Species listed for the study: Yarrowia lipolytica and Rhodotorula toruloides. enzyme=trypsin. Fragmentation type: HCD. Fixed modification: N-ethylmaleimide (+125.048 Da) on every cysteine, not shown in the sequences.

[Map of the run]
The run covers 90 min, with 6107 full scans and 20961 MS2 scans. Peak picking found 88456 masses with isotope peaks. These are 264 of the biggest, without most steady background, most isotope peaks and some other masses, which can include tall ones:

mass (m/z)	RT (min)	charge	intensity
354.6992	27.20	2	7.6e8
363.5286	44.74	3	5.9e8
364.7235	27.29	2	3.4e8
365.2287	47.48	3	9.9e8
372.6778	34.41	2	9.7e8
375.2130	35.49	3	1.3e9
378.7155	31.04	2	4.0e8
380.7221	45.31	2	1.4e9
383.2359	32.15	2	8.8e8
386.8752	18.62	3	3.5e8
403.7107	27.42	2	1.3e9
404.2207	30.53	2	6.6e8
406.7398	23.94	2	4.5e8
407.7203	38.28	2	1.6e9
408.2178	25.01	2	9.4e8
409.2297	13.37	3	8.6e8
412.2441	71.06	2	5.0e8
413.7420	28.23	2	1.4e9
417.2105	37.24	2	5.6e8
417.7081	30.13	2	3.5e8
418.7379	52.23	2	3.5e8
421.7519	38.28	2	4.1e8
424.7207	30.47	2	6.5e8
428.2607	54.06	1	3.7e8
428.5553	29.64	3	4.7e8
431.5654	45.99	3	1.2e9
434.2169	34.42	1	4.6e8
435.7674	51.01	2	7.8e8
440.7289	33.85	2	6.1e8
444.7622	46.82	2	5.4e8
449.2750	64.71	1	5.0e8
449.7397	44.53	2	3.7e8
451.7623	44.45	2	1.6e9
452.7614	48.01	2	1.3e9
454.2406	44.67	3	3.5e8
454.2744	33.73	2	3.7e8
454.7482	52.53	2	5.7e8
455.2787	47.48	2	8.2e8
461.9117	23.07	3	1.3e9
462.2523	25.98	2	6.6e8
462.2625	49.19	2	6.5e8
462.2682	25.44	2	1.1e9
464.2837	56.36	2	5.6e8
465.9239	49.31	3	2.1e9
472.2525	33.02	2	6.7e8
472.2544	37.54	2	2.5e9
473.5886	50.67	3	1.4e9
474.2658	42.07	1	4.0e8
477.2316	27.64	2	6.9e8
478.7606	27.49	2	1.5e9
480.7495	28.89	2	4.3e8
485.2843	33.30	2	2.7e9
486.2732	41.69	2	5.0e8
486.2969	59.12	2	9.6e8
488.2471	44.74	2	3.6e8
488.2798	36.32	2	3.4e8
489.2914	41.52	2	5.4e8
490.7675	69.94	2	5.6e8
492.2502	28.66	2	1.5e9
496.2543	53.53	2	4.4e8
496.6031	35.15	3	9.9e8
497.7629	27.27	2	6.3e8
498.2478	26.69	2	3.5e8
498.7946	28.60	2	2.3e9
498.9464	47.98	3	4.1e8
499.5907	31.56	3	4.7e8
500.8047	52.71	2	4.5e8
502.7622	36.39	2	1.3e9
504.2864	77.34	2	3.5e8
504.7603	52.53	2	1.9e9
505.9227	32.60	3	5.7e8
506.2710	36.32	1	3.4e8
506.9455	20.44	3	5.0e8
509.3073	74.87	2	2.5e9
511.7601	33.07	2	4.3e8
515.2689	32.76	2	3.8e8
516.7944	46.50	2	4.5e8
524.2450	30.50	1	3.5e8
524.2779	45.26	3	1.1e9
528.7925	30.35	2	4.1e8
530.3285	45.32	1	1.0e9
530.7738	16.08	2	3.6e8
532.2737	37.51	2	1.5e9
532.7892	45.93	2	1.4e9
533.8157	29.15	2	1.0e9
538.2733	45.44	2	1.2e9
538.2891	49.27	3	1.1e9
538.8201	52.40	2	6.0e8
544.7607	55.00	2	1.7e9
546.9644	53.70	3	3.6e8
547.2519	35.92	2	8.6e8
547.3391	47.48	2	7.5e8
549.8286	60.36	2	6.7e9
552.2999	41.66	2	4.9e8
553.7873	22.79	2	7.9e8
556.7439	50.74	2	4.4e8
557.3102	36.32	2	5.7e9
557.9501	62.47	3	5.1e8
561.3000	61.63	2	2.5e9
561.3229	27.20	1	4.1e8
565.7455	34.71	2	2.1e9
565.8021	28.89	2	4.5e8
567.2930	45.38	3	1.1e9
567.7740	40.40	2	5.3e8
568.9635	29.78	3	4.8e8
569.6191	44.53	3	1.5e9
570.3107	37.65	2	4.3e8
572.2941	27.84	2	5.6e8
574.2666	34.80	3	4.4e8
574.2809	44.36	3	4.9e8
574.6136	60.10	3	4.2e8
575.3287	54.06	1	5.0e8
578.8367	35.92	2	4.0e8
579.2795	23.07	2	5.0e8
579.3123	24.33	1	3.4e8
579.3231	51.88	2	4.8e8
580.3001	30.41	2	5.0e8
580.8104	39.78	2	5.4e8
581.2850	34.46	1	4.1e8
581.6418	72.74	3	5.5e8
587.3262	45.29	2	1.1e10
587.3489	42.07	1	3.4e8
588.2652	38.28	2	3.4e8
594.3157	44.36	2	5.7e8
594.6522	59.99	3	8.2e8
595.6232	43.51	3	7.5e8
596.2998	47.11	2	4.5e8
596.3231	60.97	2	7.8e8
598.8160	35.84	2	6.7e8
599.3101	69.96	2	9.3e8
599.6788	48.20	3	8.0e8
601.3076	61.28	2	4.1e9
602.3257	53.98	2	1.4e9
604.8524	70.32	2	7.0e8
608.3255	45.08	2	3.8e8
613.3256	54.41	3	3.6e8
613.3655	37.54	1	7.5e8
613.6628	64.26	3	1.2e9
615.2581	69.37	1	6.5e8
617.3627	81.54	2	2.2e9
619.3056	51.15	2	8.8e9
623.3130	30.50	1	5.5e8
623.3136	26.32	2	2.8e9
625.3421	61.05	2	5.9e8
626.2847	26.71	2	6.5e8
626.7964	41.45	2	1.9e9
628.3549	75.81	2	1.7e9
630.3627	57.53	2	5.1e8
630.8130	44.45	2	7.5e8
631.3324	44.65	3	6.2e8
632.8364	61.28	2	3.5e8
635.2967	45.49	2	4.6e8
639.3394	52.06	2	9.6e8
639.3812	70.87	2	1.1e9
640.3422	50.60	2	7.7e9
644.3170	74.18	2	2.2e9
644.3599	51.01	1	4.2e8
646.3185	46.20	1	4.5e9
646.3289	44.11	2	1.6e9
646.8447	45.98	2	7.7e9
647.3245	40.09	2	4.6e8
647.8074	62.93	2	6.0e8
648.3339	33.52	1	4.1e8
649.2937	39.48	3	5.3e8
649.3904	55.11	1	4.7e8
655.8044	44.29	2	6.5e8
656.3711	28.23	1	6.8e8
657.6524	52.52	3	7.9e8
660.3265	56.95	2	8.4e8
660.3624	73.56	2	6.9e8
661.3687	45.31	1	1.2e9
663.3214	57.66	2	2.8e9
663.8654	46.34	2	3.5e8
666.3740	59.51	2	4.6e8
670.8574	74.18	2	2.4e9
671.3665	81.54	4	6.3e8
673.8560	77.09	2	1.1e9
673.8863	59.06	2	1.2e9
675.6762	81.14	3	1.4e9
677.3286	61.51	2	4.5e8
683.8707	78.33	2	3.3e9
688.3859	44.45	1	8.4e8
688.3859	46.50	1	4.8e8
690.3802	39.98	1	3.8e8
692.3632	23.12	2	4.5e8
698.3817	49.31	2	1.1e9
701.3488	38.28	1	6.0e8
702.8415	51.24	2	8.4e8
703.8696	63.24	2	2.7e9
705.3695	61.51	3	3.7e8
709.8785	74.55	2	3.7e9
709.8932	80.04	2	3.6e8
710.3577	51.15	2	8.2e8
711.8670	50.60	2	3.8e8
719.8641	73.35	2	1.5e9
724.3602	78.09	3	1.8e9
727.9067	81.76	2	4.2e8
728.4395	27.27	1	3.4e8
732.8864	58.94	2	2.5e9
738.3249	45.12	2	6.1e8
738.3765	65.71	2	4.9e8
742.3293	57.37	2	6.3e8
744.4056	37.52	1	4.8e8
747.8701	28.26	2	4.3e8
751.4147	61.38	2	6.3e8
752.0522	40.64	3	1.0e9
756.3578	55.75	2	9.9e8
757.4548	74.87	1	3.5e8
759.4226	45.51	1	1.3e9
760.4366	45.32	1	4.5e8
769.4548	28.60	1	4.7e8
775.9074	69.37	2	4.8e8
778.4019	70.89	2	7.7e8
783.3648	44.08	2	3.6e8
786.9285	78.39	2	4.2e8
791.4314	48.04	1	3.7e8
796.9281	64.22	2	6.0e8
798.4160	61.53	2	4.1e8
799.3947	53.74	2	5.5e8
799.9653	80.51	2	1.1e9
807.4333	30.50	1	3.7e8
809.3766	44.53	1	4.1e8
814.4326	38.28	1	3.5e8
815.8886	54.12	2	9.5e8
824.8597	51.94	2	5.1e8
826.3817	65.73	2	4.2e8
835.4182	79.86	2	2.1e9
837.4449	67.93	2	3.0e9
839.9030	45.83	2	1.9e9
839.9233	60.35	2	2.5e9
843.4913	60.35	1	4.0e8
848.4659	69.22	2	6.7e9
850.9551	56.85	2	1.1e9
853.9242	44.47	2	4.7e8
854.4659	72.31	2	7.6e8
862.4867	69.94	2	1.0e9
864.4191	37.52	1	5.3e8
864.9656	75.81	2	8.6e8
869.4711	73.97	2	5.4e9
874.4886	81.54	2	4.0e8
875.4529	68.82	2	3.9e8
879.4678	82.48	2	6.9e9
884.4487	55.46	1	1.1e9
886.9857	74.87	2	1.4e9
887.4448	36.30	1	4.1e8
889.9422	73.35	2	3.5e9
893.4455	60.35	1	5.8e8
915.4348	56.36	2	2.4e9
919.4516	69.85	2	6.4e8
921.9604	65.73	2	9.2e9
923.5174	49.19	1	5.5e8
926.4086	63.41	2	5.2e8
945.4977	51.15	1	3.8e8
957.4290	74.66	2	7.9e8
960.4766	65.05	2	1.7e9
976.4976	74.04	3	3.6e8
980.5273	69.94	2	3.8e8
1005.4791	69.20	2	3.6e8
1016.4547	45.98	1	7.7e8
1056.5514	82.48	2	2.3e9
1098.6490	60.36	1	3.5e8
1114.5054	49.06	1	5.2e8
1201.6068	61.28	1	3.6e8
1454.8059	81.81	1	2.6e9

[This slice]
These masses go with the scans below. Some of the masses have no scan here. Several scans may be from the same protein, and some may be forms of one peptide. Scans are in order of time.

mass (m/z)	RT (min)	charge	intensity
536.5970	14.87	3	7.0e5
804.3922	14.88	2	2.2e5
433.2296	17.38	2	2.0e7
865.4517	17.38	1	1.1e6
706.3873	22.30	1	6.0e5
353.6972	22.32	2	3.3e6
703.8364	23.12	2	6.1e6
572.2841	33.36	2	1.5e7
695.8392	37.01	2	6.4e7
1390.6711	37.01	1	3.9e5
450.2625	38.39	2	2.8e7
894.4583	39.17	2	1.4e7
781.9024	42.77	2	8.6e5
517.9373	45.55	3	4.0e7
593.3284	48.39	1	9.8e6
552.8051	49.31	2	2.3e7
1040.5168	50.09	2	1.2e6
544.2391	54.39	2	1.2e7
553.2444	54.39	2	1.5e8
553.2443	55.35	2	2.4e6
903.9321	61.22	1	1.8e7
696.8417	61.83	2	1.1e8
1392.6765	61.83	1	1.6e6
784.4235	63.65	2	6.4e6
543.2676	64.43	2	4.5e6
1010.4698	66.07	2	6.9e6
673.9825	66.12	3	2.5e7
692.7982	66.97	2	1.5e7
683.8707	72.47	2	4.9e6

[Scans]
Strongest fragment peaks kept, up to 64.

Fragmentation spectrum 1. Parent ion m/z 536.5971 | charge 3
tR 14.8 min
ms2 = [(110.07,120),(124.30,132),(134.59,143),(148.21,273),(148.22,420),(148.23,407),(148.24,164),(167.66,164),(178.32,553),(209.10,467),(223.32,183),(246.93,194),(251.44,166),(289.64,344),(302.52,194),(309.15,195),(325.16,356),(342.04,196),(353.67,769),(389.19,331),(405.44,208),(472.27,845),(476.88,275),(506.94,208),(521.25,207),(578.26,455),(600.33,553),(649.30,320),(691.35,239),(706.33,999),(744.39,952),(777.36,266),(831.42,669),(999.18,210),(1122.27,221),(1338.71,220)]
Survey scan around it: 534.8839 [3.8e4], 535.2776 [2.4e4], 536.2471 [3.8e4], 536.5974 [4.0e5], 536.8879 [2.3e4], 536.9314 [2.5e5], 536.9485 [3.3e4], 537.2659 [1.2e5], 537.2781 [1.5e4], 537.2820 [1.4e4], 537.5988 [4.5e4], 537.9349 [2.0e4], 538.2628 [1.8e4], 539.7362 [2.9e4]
ID: HAPASGGAGASGSGAPVEK [confident, 99%]
Annotated peaks:
- 110.07: H immonium
- 209.10: b2
- 289.64: b7²⁺
- 325.16: b8²⁺
- 353.67: b9²⁺
- 389.19: b10²⁺
- 472.27: y4
- 521.25: b6
- 578.26: b7
- 600.33: y6
- 649.30: b8
- 706.33: b9
- 744.39: y8
- 777.36: b10
- 831.42: y9

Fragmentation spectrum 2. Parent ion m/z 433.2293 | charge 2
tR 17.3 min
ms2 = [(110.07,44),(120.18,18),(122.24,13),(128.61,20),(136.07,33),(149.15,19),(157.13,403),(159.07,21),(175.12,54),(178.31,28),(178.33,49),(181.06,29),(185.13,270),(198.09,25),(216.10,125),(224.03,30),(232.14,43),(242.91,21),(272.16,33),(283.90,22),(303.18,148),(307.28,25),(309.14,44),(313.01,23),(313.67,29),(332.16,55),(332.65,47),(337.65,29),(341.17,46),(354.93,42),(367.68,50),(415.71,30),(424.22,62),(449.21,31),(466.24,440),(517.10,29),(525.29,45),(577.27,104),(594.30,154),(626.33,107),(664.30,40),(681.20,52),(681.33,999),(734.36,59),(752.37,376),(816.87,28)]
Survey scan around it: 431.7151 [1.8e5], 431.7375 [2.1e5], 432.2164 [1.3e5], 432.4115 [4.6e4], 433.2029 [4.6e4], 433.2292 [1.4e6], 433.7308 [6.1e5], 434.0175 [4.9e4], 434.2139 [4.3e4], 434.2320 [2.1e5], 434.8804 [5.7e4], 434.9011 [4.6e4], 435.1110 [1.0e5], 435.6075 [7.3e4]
ID: LASQYAGR [confident, 99%]
Annotated peaks:
- 136.07: Y immonium
- 157.13: a2
- 159.07: int(AS)
- 175.12: y1
- 185.13: b2
- 198.09: int(SQ-H2O)
- 216.10: int(SQ)
- 232.14: y2
- 272.16: b3
- 303.18: y3
- 332.16: y6-H2O²⁺
- 332.65: y6-NH3²⁺
- 341.17: y6²⁺
- 367.68: y7-H2O²⁺
- 424.22: precursor-H2O²⁺
- 449.21: y4-NH3
- 466.24: y4
- 577.27: y5-NH3
- 594.30: y5
- 664.30: y6-NH3
- 681.33: y6
- 734.36: y7-H2O
- 752.37: y7

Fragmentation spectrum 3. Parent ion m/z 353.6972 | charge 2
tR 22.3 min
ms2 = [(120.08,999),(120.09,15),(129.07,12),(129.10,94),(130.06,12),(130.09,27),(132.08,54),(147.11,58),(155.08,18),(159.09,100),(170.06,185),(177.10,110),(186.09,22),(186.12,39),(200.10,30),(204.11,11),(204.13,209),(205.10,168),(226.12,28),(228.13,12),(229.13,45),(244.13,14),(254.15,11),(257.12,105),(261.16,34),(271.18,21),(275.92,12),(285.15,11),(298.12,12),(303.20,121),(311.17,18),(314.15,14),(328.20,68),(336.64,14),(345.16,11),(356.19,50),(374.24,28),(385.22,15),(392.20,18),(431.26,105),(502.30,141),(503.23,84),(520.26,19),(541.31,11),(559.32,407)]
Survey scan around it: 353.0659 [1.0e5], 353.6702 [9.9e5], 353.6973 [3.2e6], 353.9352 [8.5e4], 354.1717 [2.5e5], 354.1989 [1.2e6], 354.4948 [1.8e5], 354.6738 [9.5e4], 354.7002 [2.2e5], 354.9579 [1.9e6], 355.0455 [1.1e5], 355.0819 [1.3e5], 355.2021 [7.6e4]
ID: FGAGAVGK [confident, 99%]
Annotated peaks:
- 120.08: F immonium
- 129.07: int(GA)
- 129.10: y1-H2O
- 130.09: y1-NH3
- 147.11: y1
- 177.10: a2
- 186.09: int(GAG)
- 186.12: y2-H2O
- 200.10: int(AGA)
- 204.13: y2
- 205.10: b2
- 228.13: int(GAV)
- 257.12: int(GAGA)
- 285.15: int(GAVG)
- 303.20: y3
- 374.24: y4
- 431.26: y5
- 502.30: y6
- 559.32: y7

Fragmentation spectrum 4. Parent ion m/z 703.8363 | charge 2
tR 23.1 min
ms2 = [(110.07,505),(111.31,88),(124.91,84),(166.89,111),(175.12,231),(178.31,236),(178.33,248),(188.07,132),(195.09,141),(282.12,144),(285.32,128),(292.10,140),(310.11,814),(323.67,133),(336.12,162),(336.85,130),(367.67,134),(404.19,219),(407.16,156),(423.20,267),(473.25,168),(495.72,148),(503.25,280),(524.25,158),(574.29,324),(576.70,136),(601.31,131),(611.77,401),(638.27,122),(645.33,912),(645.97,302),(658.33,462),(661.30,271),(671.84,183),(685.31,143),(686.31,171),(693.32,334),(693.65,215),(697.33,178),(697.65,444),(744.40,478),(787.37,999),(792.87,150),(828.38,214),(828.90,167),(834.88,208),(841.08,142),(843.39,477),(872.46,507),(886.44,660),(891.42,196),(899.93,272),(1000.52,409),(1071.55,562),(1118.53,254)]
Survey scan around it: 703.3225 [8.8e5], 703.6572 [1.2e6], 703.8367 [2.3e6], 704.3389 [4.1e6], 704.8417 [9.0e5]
ID: TSM(+15.99)AQQVAAVNDR [confident, 99%]
Annotated peaks:
- 175.12: y1
- 336.12: b3
- 404.19: y3
- 407.16: b4
- 503.25: y4
- 574.29: y5
- 645.33: y6
- 671.84: precursor-CH4SO²⁺
- 744.40: y7
- 872.46: y8
- 1000.52: y9
- 1071.55: y10

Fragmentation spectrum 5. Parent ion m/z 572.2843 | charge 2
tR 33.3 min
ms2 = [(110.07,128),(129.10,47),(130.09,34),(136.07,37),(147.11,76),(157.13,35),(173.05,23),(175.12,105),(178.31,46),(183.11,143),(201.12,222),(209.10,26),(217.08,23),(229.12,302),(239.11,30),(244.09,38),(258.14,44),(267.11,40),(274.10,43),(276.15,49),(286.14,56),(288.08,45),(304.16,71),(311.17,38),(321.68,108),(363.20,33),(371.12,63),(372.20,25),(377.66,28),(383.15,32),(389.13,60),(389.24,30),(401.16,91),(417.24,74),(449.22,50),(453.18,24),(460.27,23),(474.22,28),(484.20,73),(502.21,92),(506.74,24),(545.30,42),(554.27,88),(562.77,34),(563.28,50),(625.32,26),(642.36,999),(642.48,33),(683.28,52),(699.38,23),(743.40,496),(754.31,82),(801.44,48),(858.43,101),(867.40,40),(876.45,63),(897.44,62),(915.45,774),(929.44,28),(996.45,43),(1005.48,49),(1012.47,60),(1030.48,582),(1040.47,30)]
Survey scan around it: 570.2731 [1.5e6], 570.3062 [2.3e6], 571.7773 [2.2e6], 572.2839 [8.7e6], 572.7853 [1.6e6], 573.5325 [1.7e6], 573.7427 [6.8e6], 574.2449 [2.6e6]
ID: LDGDTPQLER [confident, 99%]
Annotated peaks:
- 173.05: int(DG)
- 175.12: y1
- 201.12: a2
- 217.08: int(DT)
- 229.12: b2
- 258.14: a3
- 274.10: int(GDT)
- 286.14: b3
- 288.08: int(DGD)
- 304.16: y2
- 321.68: y5²⁺
- 363.20: y6-H2O²⁺
- 372.20: y6²⁺
- 383.15: b4-H2O
- 389.13: int(DGDT)
- 401.16: b4
- 417.24: y3
- 449.22: y8-H2O²⁺
- 474.22: a5
- 484.20: b5-H2O
- 502.21: b5
- 506.74: y9-H2O²⁺
- 545.30: y4
- 563.28: precursor-H2O²⁺
- 625.32: y5-NH3
- 642.36: y5
- 743.40: y6
- 858.43: y7
- 897.44: y8-H2O
- 915.45: y8
- 1012.47: y9-H2O
- 1030.48: y9

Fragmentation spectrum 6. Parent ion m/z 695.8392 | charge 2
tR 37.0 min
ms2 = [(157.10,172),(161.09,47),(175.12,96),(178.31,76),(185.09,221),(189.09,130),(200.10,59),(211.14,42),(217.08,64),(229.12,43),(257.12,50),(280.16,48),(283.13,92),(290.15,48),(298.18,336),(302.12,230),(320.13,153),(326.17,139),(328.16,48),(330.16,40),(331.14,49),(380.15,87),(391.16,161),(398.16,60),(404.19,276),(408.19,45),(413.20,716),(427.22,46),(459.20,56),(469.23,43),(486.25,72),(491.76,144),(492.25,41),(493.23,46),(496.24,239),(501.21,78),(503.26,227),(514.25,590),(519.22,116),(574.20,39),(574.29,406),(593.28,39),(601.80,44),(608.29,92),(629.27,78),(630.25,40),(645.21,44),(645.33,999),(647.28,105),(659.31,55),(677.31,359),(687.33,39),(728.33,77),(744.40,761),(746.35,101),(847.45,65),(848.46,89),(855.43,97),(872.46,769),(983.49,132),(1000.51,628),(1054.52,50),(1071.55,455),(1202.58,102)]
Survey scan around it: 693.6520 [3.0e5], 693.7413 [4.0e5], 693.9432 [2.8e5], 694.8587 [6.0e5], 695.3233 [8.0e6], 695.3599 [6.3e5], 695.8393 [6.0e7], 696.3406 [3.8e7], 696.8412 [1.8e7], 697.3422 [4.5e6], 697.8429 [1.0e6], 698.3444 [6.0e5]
Against scan 4, the neutral mass is about 15.99 Da lighter. Shared peaks include scan 4's y3, y4, y5, y6, y7, y8, y9 and y10. Moved by the same mass: that scan's b3 to 320.13, b4 to 391.16.
ID: TSMAQQVAAVNDR [confident, 99%]
Annotated peaks:
- 161.09: a2
- 175.12: y1
- 189.09: b2
- 200.10: int(AQ)
- 257.12: int(QQ)
- 290.15: y2
- 302.12: b3-H2O
- 320.13: b3
- 328.16: int(AQQ)
- 331.14: int(MAQ)
- 391.16: b4
- 404.19: y3
- 459.20: int(MAQQ)
- 491.76: y9-H2O²⁺
- 492.25: y9-NH3²⁺
- 501.21: b5-H2O
- 503.26: y4
- 519.22: b5
- 574.29: y5
- 601.80: y11²⁺
- 629.27: b6-H2O
- 630.25: b6-NH3
- 645.33: y6
- 647.28: b6
- 728.33: b7-H2O
- 744.40: y7
- 746.35: b7
- 855.43: y8-NH3
- 872.46: y8
- 983.49: y9-NH3
- 1000.51: y9
- 1054.52: y10-NH3
- 1071.55: y10

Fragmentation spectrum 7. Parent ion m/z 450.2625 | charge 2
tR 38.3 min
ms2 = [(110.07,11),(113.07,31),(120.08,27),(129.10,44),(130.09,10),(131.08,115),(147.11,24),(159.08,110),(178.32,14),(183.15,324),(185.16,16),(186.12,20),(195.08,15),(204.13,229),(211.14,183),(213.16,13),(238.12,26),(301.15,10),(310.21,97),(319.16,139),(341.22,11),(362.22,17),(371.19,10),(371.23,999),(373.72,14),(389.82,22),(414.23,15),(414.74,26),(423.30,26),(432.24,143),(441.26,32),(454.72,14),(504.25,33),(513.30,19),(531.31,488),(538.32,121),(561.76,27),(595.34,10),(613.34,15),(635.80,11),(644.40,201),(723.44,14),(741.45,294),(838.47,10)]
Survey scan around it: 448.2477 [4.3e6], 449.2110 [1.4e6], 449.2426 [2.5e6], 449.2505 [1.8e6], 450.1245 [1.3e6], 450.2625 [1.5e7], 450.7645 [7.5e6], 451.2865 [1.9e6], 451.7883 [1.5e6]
ID: ASPIVIDGK [confident, 99%]
Annotated peaks:
- 129.10: y1-H2O
- 130.09: y1-NH3
- 131.08: a2
- 147.11: y1
- 159.08: b2
- 183.15: int(PI-CO)
- 185.16: int(IV-CO)
- 186.12: y2-H2O
- 204.13: y2
- 211.14: int(PI)
- 213.16: int(IV)
- 238.12: b3-H2O
- 301.15: y3-H2O
- 310.21: int(PIV)
- 319.16: y3
- 362.22: y7-H2O²⁺
- 371.23: y7²⁺
- 414.23: y4-H2O
- 414.74: y8²⁺
- 423.30: int(PIVI)
- 432.24: y4
- 441.26: precursor-H2O²⁺
- 513.30: y5-H2O
- 531.31: y5
- 538.32: int(PIVID)
- 595.34: int(PIVIDG)
- 644.40: y6
- 723.44: y7-H2O
- 741.45: y7

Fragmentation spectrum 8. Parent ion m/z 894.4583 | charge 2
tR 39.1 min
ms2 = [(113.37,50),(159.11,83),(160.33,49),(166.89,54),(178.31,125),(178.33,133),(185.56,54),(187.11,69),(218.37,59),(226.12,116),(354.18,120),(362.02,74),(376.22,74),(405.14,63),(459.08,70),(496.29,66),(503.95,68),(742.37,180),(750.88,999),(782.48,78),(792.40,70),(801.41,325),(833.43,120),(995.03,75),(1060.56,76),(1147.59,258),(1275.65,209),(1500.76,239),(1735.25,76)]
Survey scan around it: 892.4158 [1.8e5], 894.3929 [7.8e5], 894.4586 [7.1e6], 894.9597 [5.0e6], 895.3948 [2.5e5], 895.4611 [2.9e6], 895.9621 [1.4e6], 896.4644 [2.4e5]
ID: SVTPQQSQVNLTEASAK [probable, 90%]
Annotated peaks:
- 159.11: a2
- 187.11: b2
- 226.12: int(PQ)
- 354.18: int(PQQ)
- 376.22: y4
- 742.37: y14-NH3²⁺
- 750.88: y14²⁺
- 792.40: y15-H2O²⁺
- 801.41: y15²⁺
- 833.43: y8
- 1060.56: y10
- 1147.59: y11
- 1275.65: y12
- 1500.76: y14

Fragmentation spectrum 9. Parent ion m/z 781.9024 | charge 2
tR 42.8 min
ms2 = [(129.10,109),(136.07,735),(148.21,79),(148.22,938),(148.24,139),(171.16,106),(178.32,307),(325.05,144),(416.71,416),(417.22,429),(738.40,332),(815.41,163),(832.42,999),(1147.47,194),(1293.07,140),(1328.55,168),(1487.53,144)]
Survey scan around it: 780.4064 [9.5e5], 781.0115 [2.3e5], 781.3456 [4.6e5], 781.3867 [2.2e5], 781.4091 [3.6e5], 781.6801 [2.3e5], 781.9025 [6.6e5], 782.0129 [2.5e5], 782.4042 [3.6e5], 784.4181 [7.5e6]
ID: unassigned

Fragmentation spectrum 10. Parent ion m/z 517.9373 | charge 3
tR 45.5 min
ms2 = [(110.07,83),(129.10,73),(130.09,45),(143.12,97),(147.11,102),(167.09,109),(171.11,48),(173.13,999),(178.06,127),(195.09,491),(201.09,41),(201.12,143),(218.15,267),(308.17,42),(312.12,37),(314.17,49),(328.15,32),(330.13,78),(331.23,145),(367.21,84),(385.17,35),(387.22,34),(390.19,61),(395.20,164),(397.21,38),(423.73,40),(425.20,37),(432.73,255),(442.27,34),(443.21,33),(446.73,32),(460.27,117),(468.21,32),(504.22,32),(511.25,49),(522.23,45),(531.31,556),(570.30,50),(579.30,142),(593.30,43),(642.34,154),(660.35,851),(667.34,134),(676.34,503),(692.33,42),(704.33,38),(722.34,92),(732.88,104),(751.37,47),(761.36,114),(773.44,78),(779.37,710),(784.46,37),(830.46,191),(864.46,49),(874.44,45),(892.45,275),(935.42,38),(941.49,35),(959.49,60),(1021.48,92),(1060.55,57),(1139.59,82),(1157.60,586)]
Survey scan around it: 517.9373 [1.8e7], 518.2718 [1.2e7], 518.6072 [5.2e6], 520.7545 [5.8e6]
ID: SLGHPTEGLEAEIAK [confident, 99%]
Annotated peaks:
- 110.07: H immonium
- 129.10: y1-H2O
- 130.09: y1-NH3
- 143.12: int(LG-CO)
- 147.11: y1
- 167.09: int(GH-CO)
- 171.11: int(LG)
- 173.13: a2
- 195.09: int(GH)
- 201.09: int(EA)
- 201.12: b2
- 218.15: y2
- 308.17: int(LGH)
- 312.12: int(EAE-H2O)
- 314.17: int(LEA)
- 328.15: int(PTE)
- 330.13: int(EAE)
- 331.23: y3
- 367.21: a4
- 385.17: int(PTEG)
- 387.22: y7²⁺
- 390.19: b8²⁺
- 395.20: b4
- 442.27: y4-H2O
- 443.21: int(LEAE)
- 446.73: b9²⁺
- 460.27: y4
- 511.25: b10²⁺
- 531.31: y5
- 570.30: y11-H2O²⁺
- 579.30: y11²⁺
- 593.30: b6
- 642.34: y6-H2O
- 660.35: y6
- 667.34: y13-H2O²⁺
- 676.34: y13²⁺
- 704.33: b7-H2O
- 722.34: b7
- 732.88: y14²⁺
- 751.37: a8
- 761.36: b8-H2O
- 773.44: y7
- 779.37: b8
- 830.46: y8
- 864.46: a9
- 874.44: b9-H2O
- 892.45: b9
- 941.49: y9-H2O
- 959.49: y9
- 1060.55: y10
- 1139.59: y11-H2O
- 1157.60: y11

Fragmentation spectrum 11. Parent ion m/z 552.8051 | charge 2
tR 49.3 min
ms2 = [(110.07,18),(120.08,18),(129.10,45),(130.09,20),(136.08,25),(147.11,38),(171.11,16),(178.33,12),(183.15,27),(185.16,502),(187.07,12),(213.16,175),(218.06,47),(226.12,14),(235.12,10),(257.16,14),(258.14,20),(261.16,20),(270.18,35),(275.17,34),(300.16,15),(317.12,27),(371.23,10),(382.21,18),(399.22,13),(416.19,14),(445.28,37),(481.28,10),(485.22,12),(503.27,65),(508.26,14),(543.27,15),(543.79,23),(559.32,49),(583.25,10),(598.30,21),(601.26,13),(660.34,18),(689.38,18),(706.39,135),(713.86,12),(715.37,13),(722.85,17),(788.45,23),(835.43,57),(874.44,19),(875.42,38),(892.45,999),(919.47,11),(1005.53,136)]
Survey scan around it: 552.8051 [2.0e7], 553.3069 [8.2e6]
ID: VLGEFNGLQK [confident, 99%]
Annotated peaks:
- 120.08: F immonium
- 129.10: y1-H2O
- 130.09: y1-NH3
- 147.11: y1
- 171.11: int(LG)
- 185.16: a2
- 187.07: int(GE)
- 213.16: b2
- 257.16: y2-H2O
- 258.14: y2-NH3
- 270.18: b3
- 275.17: y2
- 300.16: int(LGE)
- 371.23: y3-NH3
- 399.22: b4
- 445.28: y4
- 503.27: y9²⁺
- 559.32: y5
- 660.34: b6
- 706.39: y6
- 835.43: y7
- 874.44: y8-H2O
- 875.42: y8-NH3
- 892.45: y8
- 1005.53: y9

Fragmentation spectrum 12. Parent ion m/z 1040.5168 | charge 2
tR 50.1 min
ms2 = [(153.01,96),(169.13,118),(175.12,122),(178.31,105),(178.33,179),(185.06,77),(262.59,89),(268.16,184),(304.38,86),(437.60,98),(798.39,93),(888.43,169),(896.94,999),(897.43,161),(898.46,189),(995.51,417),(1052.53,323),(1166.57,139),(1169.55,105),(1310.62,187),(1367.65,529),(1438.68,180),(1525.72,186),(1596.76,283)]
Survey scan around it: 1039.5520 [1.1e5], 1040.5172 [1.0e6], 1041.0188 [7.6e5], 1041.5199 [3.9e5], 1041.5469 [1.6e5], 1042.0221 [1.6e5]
ID: SSIPVASAGGSNGPPPTADELR [confident, 99%]
Annotated peaks:
- 175.12: y1
- 268.16: int(PVA)
- 888.43: y19-NH3²⁺
- 896.94: y19²⁺
- 898.46: y8
- 995.51: y9
- 1052.53: y10
- 1166.57: y11
- 1310.62: y13
- 1367.65: y14
- 1438.68: y15
- 1525.72: y16
- 1596.76: y17

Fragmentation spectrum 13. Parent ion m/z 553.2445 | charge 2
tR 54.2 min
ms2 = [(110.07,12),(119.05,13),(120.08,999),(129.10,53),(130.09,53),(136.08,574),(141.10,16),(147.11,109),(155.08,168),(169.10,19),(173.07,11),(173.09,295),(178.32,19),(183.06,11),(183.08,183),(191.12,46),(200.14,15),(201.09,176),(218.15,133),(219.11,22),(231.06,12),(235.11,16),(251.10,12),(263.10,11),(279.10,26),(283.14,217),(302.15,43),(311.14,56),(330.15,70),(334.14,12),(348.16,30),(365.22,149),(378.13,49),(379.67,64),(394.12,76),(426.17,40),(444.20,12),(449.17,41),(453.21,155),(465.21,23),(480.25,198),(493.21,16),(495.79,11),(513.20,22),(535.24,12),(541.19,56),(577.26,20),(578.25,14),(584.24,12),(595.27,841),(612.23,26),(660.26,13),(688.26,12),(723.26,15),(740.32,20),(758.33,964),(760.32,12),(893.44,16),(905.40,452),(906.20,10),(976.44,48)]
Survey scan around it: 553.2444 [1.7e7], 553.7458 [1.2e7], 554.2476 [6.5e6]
ID: EAFYDDFAK [confident, 99%]
Annotated peaks:
- 120.08: F immonium
- 129.10: y1-H2O
- 130.09: y1-NH3
- 136.08: Y immonium
- 147.11: y1
- 173.09: a2
- 183.08: b2-H2O
- 191.12: int(AF-CO)
- 200.14: y2-H2O
- 201.09: b2
- 218.15: y2
- 219.11: int(AF)
- 231.06: int(DD)
- 235.11: int(DF-CO)
- 251.10: int(YD-CO)
- 263.10: int(DF)
- 279.10: int(YD)
- 283.14: int(FY-CO)
- 311.14: int(FY)
- 330.15: b3-H2O
- 334.14: int(DFA)
- 348.16: b3
- 365.22: y3
- 378.13: int(DDF)
- 379.67: y6²⁺
- 394.12: int(YDD)
- 426.17: int(FYD)
- 444.20: y7-H2O²⁺
- 449.17: int(DDFA)
- 453.21: y7²⁺
- 480.25: y4
- 493.21: b4-H2O
- 541.19: int(FYDD)
- 577.26: y5-H2O
- 595.27: y5
- 723.26: b6-H2O
- 740.32: y6-H2O
- 758.33: y6
- 905.40: y7
- 976.44: y8

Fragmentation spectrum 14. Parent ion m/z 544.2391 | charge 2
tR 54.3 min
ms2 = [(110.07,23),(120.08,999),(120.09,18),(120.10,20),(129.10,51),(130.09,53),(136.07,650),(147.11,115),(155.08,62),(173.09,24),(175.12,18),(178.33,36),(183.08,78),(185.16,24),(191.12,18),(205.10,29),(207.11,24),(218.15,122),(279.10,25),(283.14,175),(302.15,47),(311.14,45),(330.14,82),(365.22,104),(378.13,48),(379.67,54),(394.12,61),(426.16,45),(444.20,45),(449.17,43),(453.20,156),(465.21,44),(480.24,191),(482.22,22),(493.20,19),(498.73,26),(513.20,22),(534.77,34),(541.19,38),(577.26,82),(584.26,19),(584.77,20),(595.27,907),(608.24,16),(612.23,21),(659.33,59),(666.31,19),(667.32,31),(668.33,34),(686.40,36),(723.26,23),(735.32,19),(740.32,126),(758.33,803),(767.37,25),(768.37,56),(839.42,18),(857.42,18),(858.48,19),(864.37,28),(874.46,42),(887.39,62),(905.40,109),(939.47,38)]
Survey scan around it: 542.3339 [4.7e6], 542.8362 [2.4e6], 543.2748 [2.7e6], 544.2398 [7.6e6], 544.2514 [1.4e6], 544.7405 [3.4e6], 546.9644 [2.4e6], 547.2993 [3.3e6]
Against scan 13, this peptide measures about 18.01 Da lighter. The peaks in common include scan 13's y2, y3, y4, y5, y6, y6²⁺, y7 and y7²⁺. Shifted by that mass: that scan's b2 to 183.08, b3 to 330.14.
ID: (-18.01)-EAFYDDFAK [likely, 75%] or none of these [unlikely, 25%]
Annotated peaks:
- 120.08: F immonium
- 129.10: y1-H2O
- 130.09: y1-NH3
- 136.07: Y immonium
- 147.11: y1
- 155.08: a2
- 183.08: b2
- 218.15: y2
- 279.10: int(YD)
- 283.14: int(FY-CO)
- 302.15: a3
- 311.14: int(FY)
- 330.14: b3
- 365.22: y3
- 378.13: int(DDF)
- 379.67: y6²⁺
- 394.12: int(YDD)
- 426.16: int(FYD)
- 444.20: y7-H2O²⁺
- 449.17: int(DDFA)
- 453.20: y7²⁺
- 465.21: a4
- 480.24: y4
- 493.20: b4
- 541.19: int(FYDD)
- 577.26: y5-H2O
- 595.27: y5
- 608.24: b5
- 723.26: b6
- 740.32: y6-H2O
- 758.33: y6
- 887.39: y7-H2O
- 905.40: y7

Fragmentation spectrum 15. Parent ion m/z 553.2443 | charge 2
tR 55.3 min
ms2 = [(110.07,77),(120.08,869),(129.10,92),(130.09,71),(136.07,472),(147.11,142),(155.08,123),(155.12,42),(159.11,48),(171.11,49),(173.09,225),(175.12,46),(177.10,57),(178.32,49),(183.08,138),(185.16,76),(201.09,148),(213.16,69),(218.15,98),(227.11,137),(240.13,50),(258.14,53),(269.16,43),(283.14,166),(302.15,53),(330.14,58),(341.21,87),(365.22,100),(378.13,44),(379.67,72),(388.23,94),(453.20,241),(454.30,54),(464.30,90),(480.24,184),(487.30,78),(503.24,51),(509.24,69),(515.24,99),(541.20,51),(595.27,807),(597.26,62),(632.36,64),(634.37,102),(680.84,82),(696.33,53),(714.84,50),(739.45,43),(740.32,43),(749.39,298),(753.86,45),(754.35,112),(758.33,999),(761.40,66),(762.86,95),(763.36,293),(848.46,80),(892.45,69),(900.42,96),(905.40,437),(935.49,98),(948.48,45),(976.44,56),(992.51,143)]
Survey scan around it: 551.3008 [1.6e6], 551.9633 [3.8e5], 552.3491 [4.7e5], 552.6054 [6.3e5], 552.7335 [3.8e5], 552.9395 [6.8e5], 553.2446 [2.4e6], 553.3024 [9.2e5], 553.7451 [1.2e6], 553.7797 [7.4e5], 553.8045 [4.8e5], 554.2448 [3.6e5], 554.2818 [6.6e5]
The same precursor as scan 13. Shared peaks include that scan's y3, y4, y5, y6, y6²⁺, y7, y7²⁺ and y8.
ID: EAFYDDFAK [confident, 99%]
Annotated peaks:
- 120.08: F immonium
- 129.10: y1-H2O
- 130.09: y1-NH3
- 136.07: Y immonium
- 147.11: y1
- 173.09: a2
- 183.08: b2-H2O
- 201.09: b2
- 218.15: y2
- 330.14: b3-H2O
- 365.22: y3
- 378.13: int(DDF)
- 379.67: y6²⁺
- 453.20: y7²⁺
- 480.24: y4
- 595.27: y5
- 740.32: y6-H2O
- 758.33: y6
- 905.40: y7
- 976.44: y8
Apparently also in the isolation window: LGSVDFVVNR/2 at m/z 553.30, with b2 171.11, y1 175.12, b3 258.14, y3 388.23, y4 487.30, y5 634.37, y6 749.39, y7 848.46, y8 935.49, y9 992.51

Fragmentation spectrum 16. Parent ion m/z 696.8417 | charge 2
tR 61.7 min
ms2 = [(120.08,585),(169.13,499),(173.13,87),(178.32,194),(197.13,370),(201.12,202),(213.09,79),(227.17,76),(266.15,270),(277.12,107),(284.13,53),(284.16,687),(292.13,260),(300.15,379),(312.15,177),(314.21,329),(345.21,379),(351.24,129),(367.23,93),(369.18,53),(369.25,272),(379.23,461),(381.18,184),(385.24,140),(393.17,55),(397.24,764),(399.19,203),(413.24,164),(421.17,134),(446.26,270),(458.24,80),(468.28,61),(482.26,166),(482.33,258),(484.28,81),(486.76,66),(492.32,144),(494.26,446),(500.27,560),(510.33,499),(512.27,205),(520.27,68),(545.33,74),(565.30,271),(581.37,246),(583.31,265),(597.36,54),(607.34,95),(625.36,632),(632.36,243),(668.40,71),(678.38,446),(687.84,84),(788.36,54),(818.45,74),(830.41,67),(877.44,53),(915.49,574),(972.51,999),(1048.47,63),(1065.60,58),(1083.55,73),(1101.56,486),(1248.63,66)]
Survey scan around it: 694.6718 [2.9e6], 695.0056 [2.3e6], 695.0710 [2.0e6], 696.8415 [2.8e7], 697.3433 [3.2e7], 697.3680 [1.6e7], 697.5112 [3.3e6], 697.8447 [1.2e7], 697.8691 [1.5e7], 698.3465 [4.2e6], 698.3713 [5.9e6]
ID: SGFEGPWSVTPTK [confident, 99%]
Annotated peaks:
- 120.08: F immonium
- 292.13: b3
- 300.15: int(TPT)
- 345.21: y3
- 421.17: b4
- 446.26: y4
- 486.76: y9²⁺
- 545.33: y5
- 632.36: y6
- 687.84: precursor-H2O²⁺
- 915.49: y8
- 972.51: y9
- 1048.47: b10
- 1083.55: y10-H2O
- 1101.56: y10
- 1248.63: y11

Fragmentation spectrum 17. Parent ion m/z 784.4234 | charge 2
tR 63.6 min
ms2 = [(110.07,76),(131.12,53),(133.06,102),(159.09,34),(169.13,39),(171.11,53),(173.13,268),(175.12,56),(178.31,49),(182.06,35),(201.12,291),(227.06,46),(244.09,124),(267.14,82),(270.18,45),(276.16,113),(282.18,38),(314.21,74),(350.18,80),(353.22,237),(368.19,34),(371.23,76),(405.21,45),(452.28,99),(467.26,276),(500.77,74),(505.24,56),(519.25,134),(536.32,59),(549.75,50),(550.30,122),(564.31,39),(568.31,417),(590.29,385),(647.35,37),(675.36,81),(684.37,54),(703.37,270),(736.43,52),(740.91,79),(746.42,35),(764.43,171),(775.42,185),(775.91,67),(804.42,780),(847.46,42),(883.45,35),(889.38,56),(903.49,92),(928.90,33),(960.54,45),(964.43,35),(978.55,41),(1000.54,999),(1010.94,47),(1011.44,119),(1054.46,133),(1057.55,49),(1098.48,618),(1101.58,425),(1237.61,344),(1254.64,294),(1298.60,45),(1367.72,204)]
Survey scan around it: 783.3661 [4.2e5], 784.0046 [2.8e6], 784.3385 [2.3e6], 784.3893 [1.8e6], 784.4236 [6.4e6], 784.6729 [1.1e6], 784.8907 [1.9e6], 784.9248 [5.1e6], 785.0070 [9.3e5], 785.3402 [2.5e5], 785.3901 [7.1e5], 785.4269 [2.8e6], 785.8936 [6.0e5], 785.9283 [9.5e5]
ID: none found

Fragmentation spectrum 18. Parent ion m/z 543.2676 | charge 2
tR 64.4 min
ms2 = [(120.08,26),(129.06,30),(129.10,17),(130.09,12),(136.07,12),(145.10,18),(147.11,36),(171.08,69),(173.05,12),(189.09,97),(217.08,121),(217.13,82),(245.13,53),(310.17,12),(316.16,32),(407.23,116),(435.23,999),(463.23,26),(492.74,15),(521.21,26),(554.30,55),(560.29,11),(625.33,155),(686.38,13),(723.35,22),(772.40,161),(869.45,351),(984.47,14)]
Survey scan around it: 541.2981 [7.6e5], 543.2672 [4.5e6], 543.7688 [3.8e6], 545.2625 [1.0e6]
ID: TDPFAFPYK [confident, 99%]
Annotated peaks:
- 120.08: F immonium
- 129.10: y1-H2O
- 130.09: y1-NH3
- 136.07: Y immonium
- 147.11: y1
- 189.09: a2
- 217.08: b2
- 217.13: int(PF-CO)
- 245.13: int(PF)
- 310.17: y2
- 316.16: int(PFA)
- 407.23: y3
- 435.23: y7²⁺
- 463.23: int(PFAF)
- 492.74: y8²⁺
- 554.30: y4
- 560.29: int(PFAFP)
- 625.33: y5
- 723.35: int(PFAFPY)
- 772.40: y6
- 869.45: y7

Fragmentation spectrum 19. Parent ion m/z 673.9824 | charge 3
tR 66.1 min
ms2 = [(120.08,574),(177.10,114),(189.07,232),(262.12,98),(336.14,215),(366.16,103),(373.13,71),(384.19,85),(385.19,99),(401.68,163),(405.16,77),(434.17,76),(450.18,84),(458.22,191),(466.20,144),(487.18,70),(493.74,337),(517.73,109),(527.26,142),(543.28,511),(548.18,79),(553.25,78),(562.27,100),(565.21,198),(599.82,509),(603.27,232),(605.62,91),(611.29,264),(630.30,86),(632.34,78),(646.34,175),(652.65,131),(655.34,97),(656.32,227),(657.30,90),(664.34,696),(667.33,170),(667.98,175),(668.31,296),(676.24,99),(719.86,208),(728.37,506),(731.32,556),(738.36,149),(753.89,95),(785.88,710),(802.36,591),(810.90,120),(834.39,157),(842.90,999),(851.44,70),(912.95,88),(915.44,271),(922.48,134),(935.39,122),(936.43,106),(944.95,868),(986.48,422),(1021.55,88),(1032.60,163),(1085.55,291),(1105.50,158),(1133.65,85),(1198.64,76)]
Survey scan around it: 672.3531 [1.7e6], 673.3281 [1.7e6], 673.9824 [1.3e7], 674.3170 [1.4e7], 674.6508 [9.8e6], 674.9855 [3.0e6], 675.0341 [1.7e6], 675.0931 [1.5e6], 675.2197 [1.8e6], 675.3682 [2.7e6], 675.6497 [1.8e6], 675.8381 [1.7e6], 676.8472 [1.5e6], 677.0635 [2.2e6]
ID: MGFNDQEIVALAGAHSM(+15.99)GR [confident, 99%]
Annotated peaks:
- 120.08: F immonium
- 189.07: b2
- 262.12: int(FN)
- 336.14: b3
- 366.16: y7²⁺
- 373.13: int(DQE)
- 401.68: y8²⁺
- 434.17: int(GFND)
- 450.18: b4
- 458.22: y9²⁺
- 466.20: y4
- 487.18: int(NDQE)
- 493.74: y10²⁺
- 543.28: y11²⁺
- 548.18: b5-NH3
- 562.27: y16³⁺
- 565.21: b5
- 599.82: y12²⁺
- 603.27: y5
- 611.29: y17³⁺
- 630.30: y18³⁺
- 632.34: y13-CH4SO²⁺
- 652.65: precursor-CH4SO³⁺
- 655.34: y13-H2O²⁺
- 664.34: y13²⁺
- 667.33: y7-CH4SO
- 667.98: precursor-H2O³⁺
- 668.31: precursor-NH3³⁺
- 676.24: b6-NH3
- 719.86: y14-NH3²⁺
- 728.37: y14²⁺
- 731.32: y7
- 738.36: y8-CH4SO
- 753.89: y15-CH4SO²⁺
- 785.88: y15²⁺
- 802.36: y8
- 810.90: y16-CH4SO²⁺
- 834.39: y16-NH3²⁺
- 842.90: y16²⁺
- 851.44: y9-CH4SO
- 912.95: y18-CH4SO²⁺
- 915.44: y9
- 922.48: y10-CH4SO
- 935.39: b8
- 936.43: y18-NH3²⁺
- 944.95: y18²⁺
- 986.48: y10
- 1021.55: y11-CH4SO
- 1085.55: y11
- 1105.50: b10
- 1198.64: y12

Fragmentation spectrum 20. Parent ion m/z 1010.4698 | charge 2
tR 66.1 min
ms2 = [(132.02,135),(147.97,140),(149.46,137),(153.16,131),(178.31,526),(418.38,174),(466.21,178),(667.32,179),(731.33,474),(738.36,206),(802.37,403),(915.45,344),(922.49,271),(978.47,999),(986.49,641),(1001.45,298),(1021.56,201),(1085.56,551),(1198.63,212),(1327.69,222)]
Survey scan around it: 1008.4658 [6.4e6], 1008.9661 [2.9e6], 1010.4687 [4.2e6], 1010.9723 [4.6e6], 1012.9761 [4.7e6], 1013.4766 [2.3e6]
The same neutral mass as scan 19, at another charge and at about the same time. The peaks in common include that scan's y4, y7, y8, y9, y10, y11 and y12.
ID: MGFNDQEIVALAGAHSM(+15.99)GR [probable, 90%]
Annotated peaks:
- 466.21: y4
- 731.33: y7
- 802.37: y8
- 915.45: y9
- 922.49: y10-CH4SO
- 978.47: precursor-CH4SO²⁺
- 986.49: y10
- 1021.56: y11-CH4SO
- 1085.56: y11
- 1198.63: y12
- 1327.69: y13

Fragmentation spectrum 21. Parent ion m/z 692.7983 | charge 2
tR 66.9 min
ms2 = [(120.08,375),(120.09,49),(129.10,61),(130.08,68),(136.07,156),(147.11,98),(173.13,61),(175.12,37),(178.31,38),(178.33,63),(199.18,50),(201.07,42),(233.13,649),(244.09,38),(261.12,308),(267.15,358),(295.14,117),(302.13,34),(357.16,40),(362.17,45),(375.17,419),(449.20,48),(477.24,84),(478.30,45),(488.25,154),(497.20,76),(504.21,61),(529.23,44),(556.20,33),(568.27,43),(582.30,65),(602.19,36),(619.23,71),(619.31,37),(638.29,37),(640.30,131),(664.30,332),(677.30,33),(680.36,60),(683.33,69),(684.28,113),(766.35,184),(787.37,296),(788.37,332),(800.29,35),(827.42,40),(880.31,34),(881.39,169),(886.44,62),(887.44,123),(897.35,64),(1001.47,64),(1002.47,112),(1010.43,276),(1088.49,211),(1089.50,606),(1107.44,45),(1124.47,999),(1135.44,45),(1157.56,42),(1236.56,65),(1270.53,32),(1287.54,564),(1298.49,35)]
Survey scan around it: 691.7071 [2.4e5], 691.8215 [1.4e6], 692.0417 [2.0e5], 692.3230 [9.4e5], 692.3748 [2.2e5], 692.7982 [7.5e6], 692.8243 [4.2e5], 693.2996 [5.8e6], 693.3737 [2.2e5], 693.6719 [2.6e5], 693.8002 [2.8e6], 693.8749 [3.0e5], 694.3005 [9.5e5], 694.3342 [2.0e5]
ID: PYNEDFMLCK [confident, 99%]
Annotated peaks:
- 120.08: F immonium
- 130.08: y1-NH3
- 136.07: Y immonium
- 147.11: y1
- 233.13: a2
- 244.09: int(NE)
- 261.12: b2
- 357.16: b3-H2O
- 375.17: b3
- 488.25: y3
- 497.20: y7-NH3²⁺
- 504.21: b4
- 619.23: b5
- 619.31: y4
- 684.28: precursor-NH3²⁺
- 766.35: y5
- 880.31: b7-NH3
- 881.39: y6
- 897.35: b7
- 1010.43: b8
- 1107.44: y8-NH3
- 1124.47: y8
- 1270.53: y9-NH3
- 1287.54: y9

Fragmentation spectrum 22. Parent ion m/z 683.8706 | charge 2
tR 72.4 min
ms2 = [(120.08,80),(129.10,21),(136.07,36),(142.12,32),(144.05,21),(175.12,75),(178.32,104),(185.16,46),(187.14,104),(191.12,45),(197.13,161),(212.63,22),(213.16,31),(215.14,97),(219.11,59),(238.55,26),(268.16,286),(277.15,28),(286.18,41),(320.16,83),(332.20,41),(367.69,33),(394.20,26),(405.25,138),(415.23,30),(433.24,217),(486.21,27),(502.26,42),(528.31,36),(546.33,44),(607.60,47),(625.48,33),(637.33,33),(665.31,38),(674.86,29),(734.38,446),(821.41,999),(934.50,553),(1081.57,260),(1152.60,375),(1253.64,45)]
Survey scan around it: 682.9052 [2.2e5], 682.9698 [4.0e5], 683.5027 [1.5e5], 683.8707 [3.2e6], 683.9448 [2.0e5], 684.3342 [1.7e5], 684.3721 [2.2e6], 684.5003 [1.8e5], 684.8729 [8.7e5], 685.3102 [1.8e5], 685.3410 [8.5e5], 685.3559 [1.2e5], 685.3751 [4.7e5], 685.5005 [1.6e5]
ID: LTAFISPYLADR [confident, 99%]
Annotated peaks:
- 120.08: F immonium
- 136.07: Y immonium
- 175.12: y1
- 187.14: a2
- 191.12: int(AF-CO)
- 197.13: b2-H2O
- 215.14: b2
- 219.11: int(AF)
- 268.16: b3-H2O
- 277.15: int(YL)
- 286.18: b3
- 320.16: int(TAF)
- 332.20: int(AFI)
- 367.69: y6²⁺
- 405.25: a4
- 415.23: b4-H2O
- 433.24: b4
- 546.33: b5
- 637.33: y5
- 674.86: precursor-H2O²⁺
- 734.38: y6
- 821.41: y7
- 934.50: y8
- 1081.57: y9
- 1152.60: y10
- 1253.64: y11

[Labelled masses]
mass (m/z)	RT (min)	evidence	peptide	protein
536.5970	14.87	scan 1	HAPASGGAGASGSGAPVEK	BY PROTMAP: gi|472588598|gb|EMS26070.1| thioredoxin family protein [Rhodosporidium toruloides NP11] gi|647396387|emb|CDR38528.1| RHTO0S03e10506g1_1 [Rhodosporidium toruloides] (A0A0K3C4L5)
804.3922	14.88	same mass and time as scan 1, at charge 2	HAPASGGAGASGSGAPVEK	BY PROTMAP: gi|472588598|gb|EMS26070.1| thioredoxin family protein [Rhodosporidium toruloides NP11] gi|647396387|emb|CDR38528.1| RHTO0S03e10506g1_1 [Rhodosporidium toruloides] (A0A0K3C4L5)
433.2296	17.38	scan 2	LASQYAGR	BY PROTMAP: gi|472588598|gb|EMS26070.1| thioredoxin family protein [Rhodosporidium toruloides NP11] gi|647396387|emb|CDR38528.1| RHTO0S03e10506g1_1 [Rhodosporidium toruloides] (A0A0K3C4L5)
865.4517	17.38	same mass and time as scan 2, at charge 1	LASQYAGR	BY PROTMAP: gi|472588598|gb|EMS26070.1| thioredoxin family protein [Rhodosporidium toruloides NP11] gi|647396387|emb|CDR38528.1| RHTO0S03e10506g1_1 [Rhodosporidium toruloides] (A0A0K3C4L5)
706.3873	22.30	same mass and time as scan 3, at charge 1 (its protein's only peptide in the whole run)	FGAGAVGK	Very long-chain fatty acid transport protein (A0A0K3CLN1) (rests on one peptide)
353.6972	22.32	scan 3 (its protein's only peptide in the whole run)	FGAGAVGK	Very long-chain fatty acid transport protein (A0A0K3CLN1) (rests on one peptide)
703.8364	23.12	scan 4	TSM(+15.99)AQQVAAVNDR	Cell polarity protein, Tea1 (A0A0K3CDX1)
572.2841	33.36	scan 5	LDGDTPQLER	Chromatin remodeling complex subunit (A0A2T0A5F8)
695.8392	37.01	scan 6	TSMAQQVAAVNDR	Cell polarity protein, Tea1 (A0A0K3CDX1)
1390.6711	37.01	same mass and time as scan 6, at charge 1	TSMAQQVAAVNDR	Cell polarity protein, Tea1 (A0A0K3CDX1)
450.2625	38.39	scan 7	ASPIVIDGK	60S ribosomal protein l16 (A0A511KMK3)
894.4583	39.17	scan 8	SVTPQQSQVNLTEASAK	Chromatin remodeling complex subunit (A0A2T0A5F8)
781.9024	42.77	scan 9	unknown	-
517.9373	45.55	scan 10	SLGHPTEGLEAEIAK	Peroxidase (A0A0K3CLV3)
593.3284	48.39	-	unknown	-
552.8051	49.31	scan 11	VLGEFNGLQK	Cell polarity protein, Tea1 (A0A0K3CDX1)
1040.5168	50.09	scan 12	SSIPVASAGGSNGPPPTADELR	Cell polarity protein, Tea1 (A0A0K3CDX1)
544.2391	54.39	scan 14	(-18.01)-EAFYDDFAK (uncertain)	Peroxidase (A0A0K3CLV3), if the peptide is right
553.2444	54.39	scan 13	EAFYDDFAK	Peroxidase (A0A0K3CLV3)
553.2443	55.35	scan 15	EAFYDDFAK	Peroxidase (A0A0K3CLV3)
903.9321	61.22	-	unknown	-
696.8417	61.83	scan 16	SGFEGPWSVTPTK	Peroxidase (A0A0K3CLV3)
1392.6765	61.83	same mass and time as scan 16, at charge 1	SGFEGPWSVTPTK	Peroxidase (A0A0K3CLV3)
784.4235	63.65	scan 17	unknown	-
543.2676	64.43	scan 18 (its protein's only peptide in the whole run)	TDPFAFPYK	BY PROTMAP: gi|342319595|gb|EGU11542.1| PTPc [Rhodotorula glutinis ATCC 204091] (A0A0K3CEE8) (rests on one peptide)
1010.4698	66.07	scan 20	MGFNDQEIVALAGAHSM(+15.99)GR	Peroxidase (A0A0K3CLV3)
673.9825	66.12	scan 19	MGFNDQEIVALAGAHSM(+15.99)GR	Peroxidase (A0A0K3CLV3)
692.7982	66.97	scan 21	PYNEDFMLCK	NADH-ubiquinone oxidoreductase (A0A061AH69)
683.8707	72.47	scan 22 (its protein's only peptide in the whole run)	LTAFISPYLADR	Adenylyl-sulfate kinase (A0A511KEK0) (rests on one peptide)

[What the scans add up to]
- Scans 1 and 2: 2 peptides of BY PROTMAP: gi|472588598|gb|EMS26070.1| thioredoxin family protein [Rhodosporidium toruloides NP11] gi|647396387|emb|CDR38528.1| RHTO0S03e10506g1_1 [Rhodosporidium toruloides] (FGENESH: predicted gene_1.435, A0A0K3C4L5). These scans cover residues 45-52 and 105-123 of its 291 residues.
- Scans 4, 6, 11 and 12: 3 peptides of Cell polarity protein, Tea1 (FGENESH: predicted gene_5.529, A0A0K3CDX1). These scans cover residues 540-561, 803-815 and 915-924 of its 1533 residues.
- Scans 5 and 8: 2 peptides of Chromatin remodeling complex subunit (AAT19DRAFT_16000, A0A2T0A5F8). These scans cover residues 1222-1238 and 1283-1292 of its 1986 residues.
- Scans 10, 13, 15, 16, 19 and 20: 4 peptides of Peroxidase (FGENESH: predicted gene_14.50, A0A0K3CLV3). These scans cover residues 160-178, 184-196, 257-265 and 1260-1274 of its 1467 residues. Scan 14 may belong here too.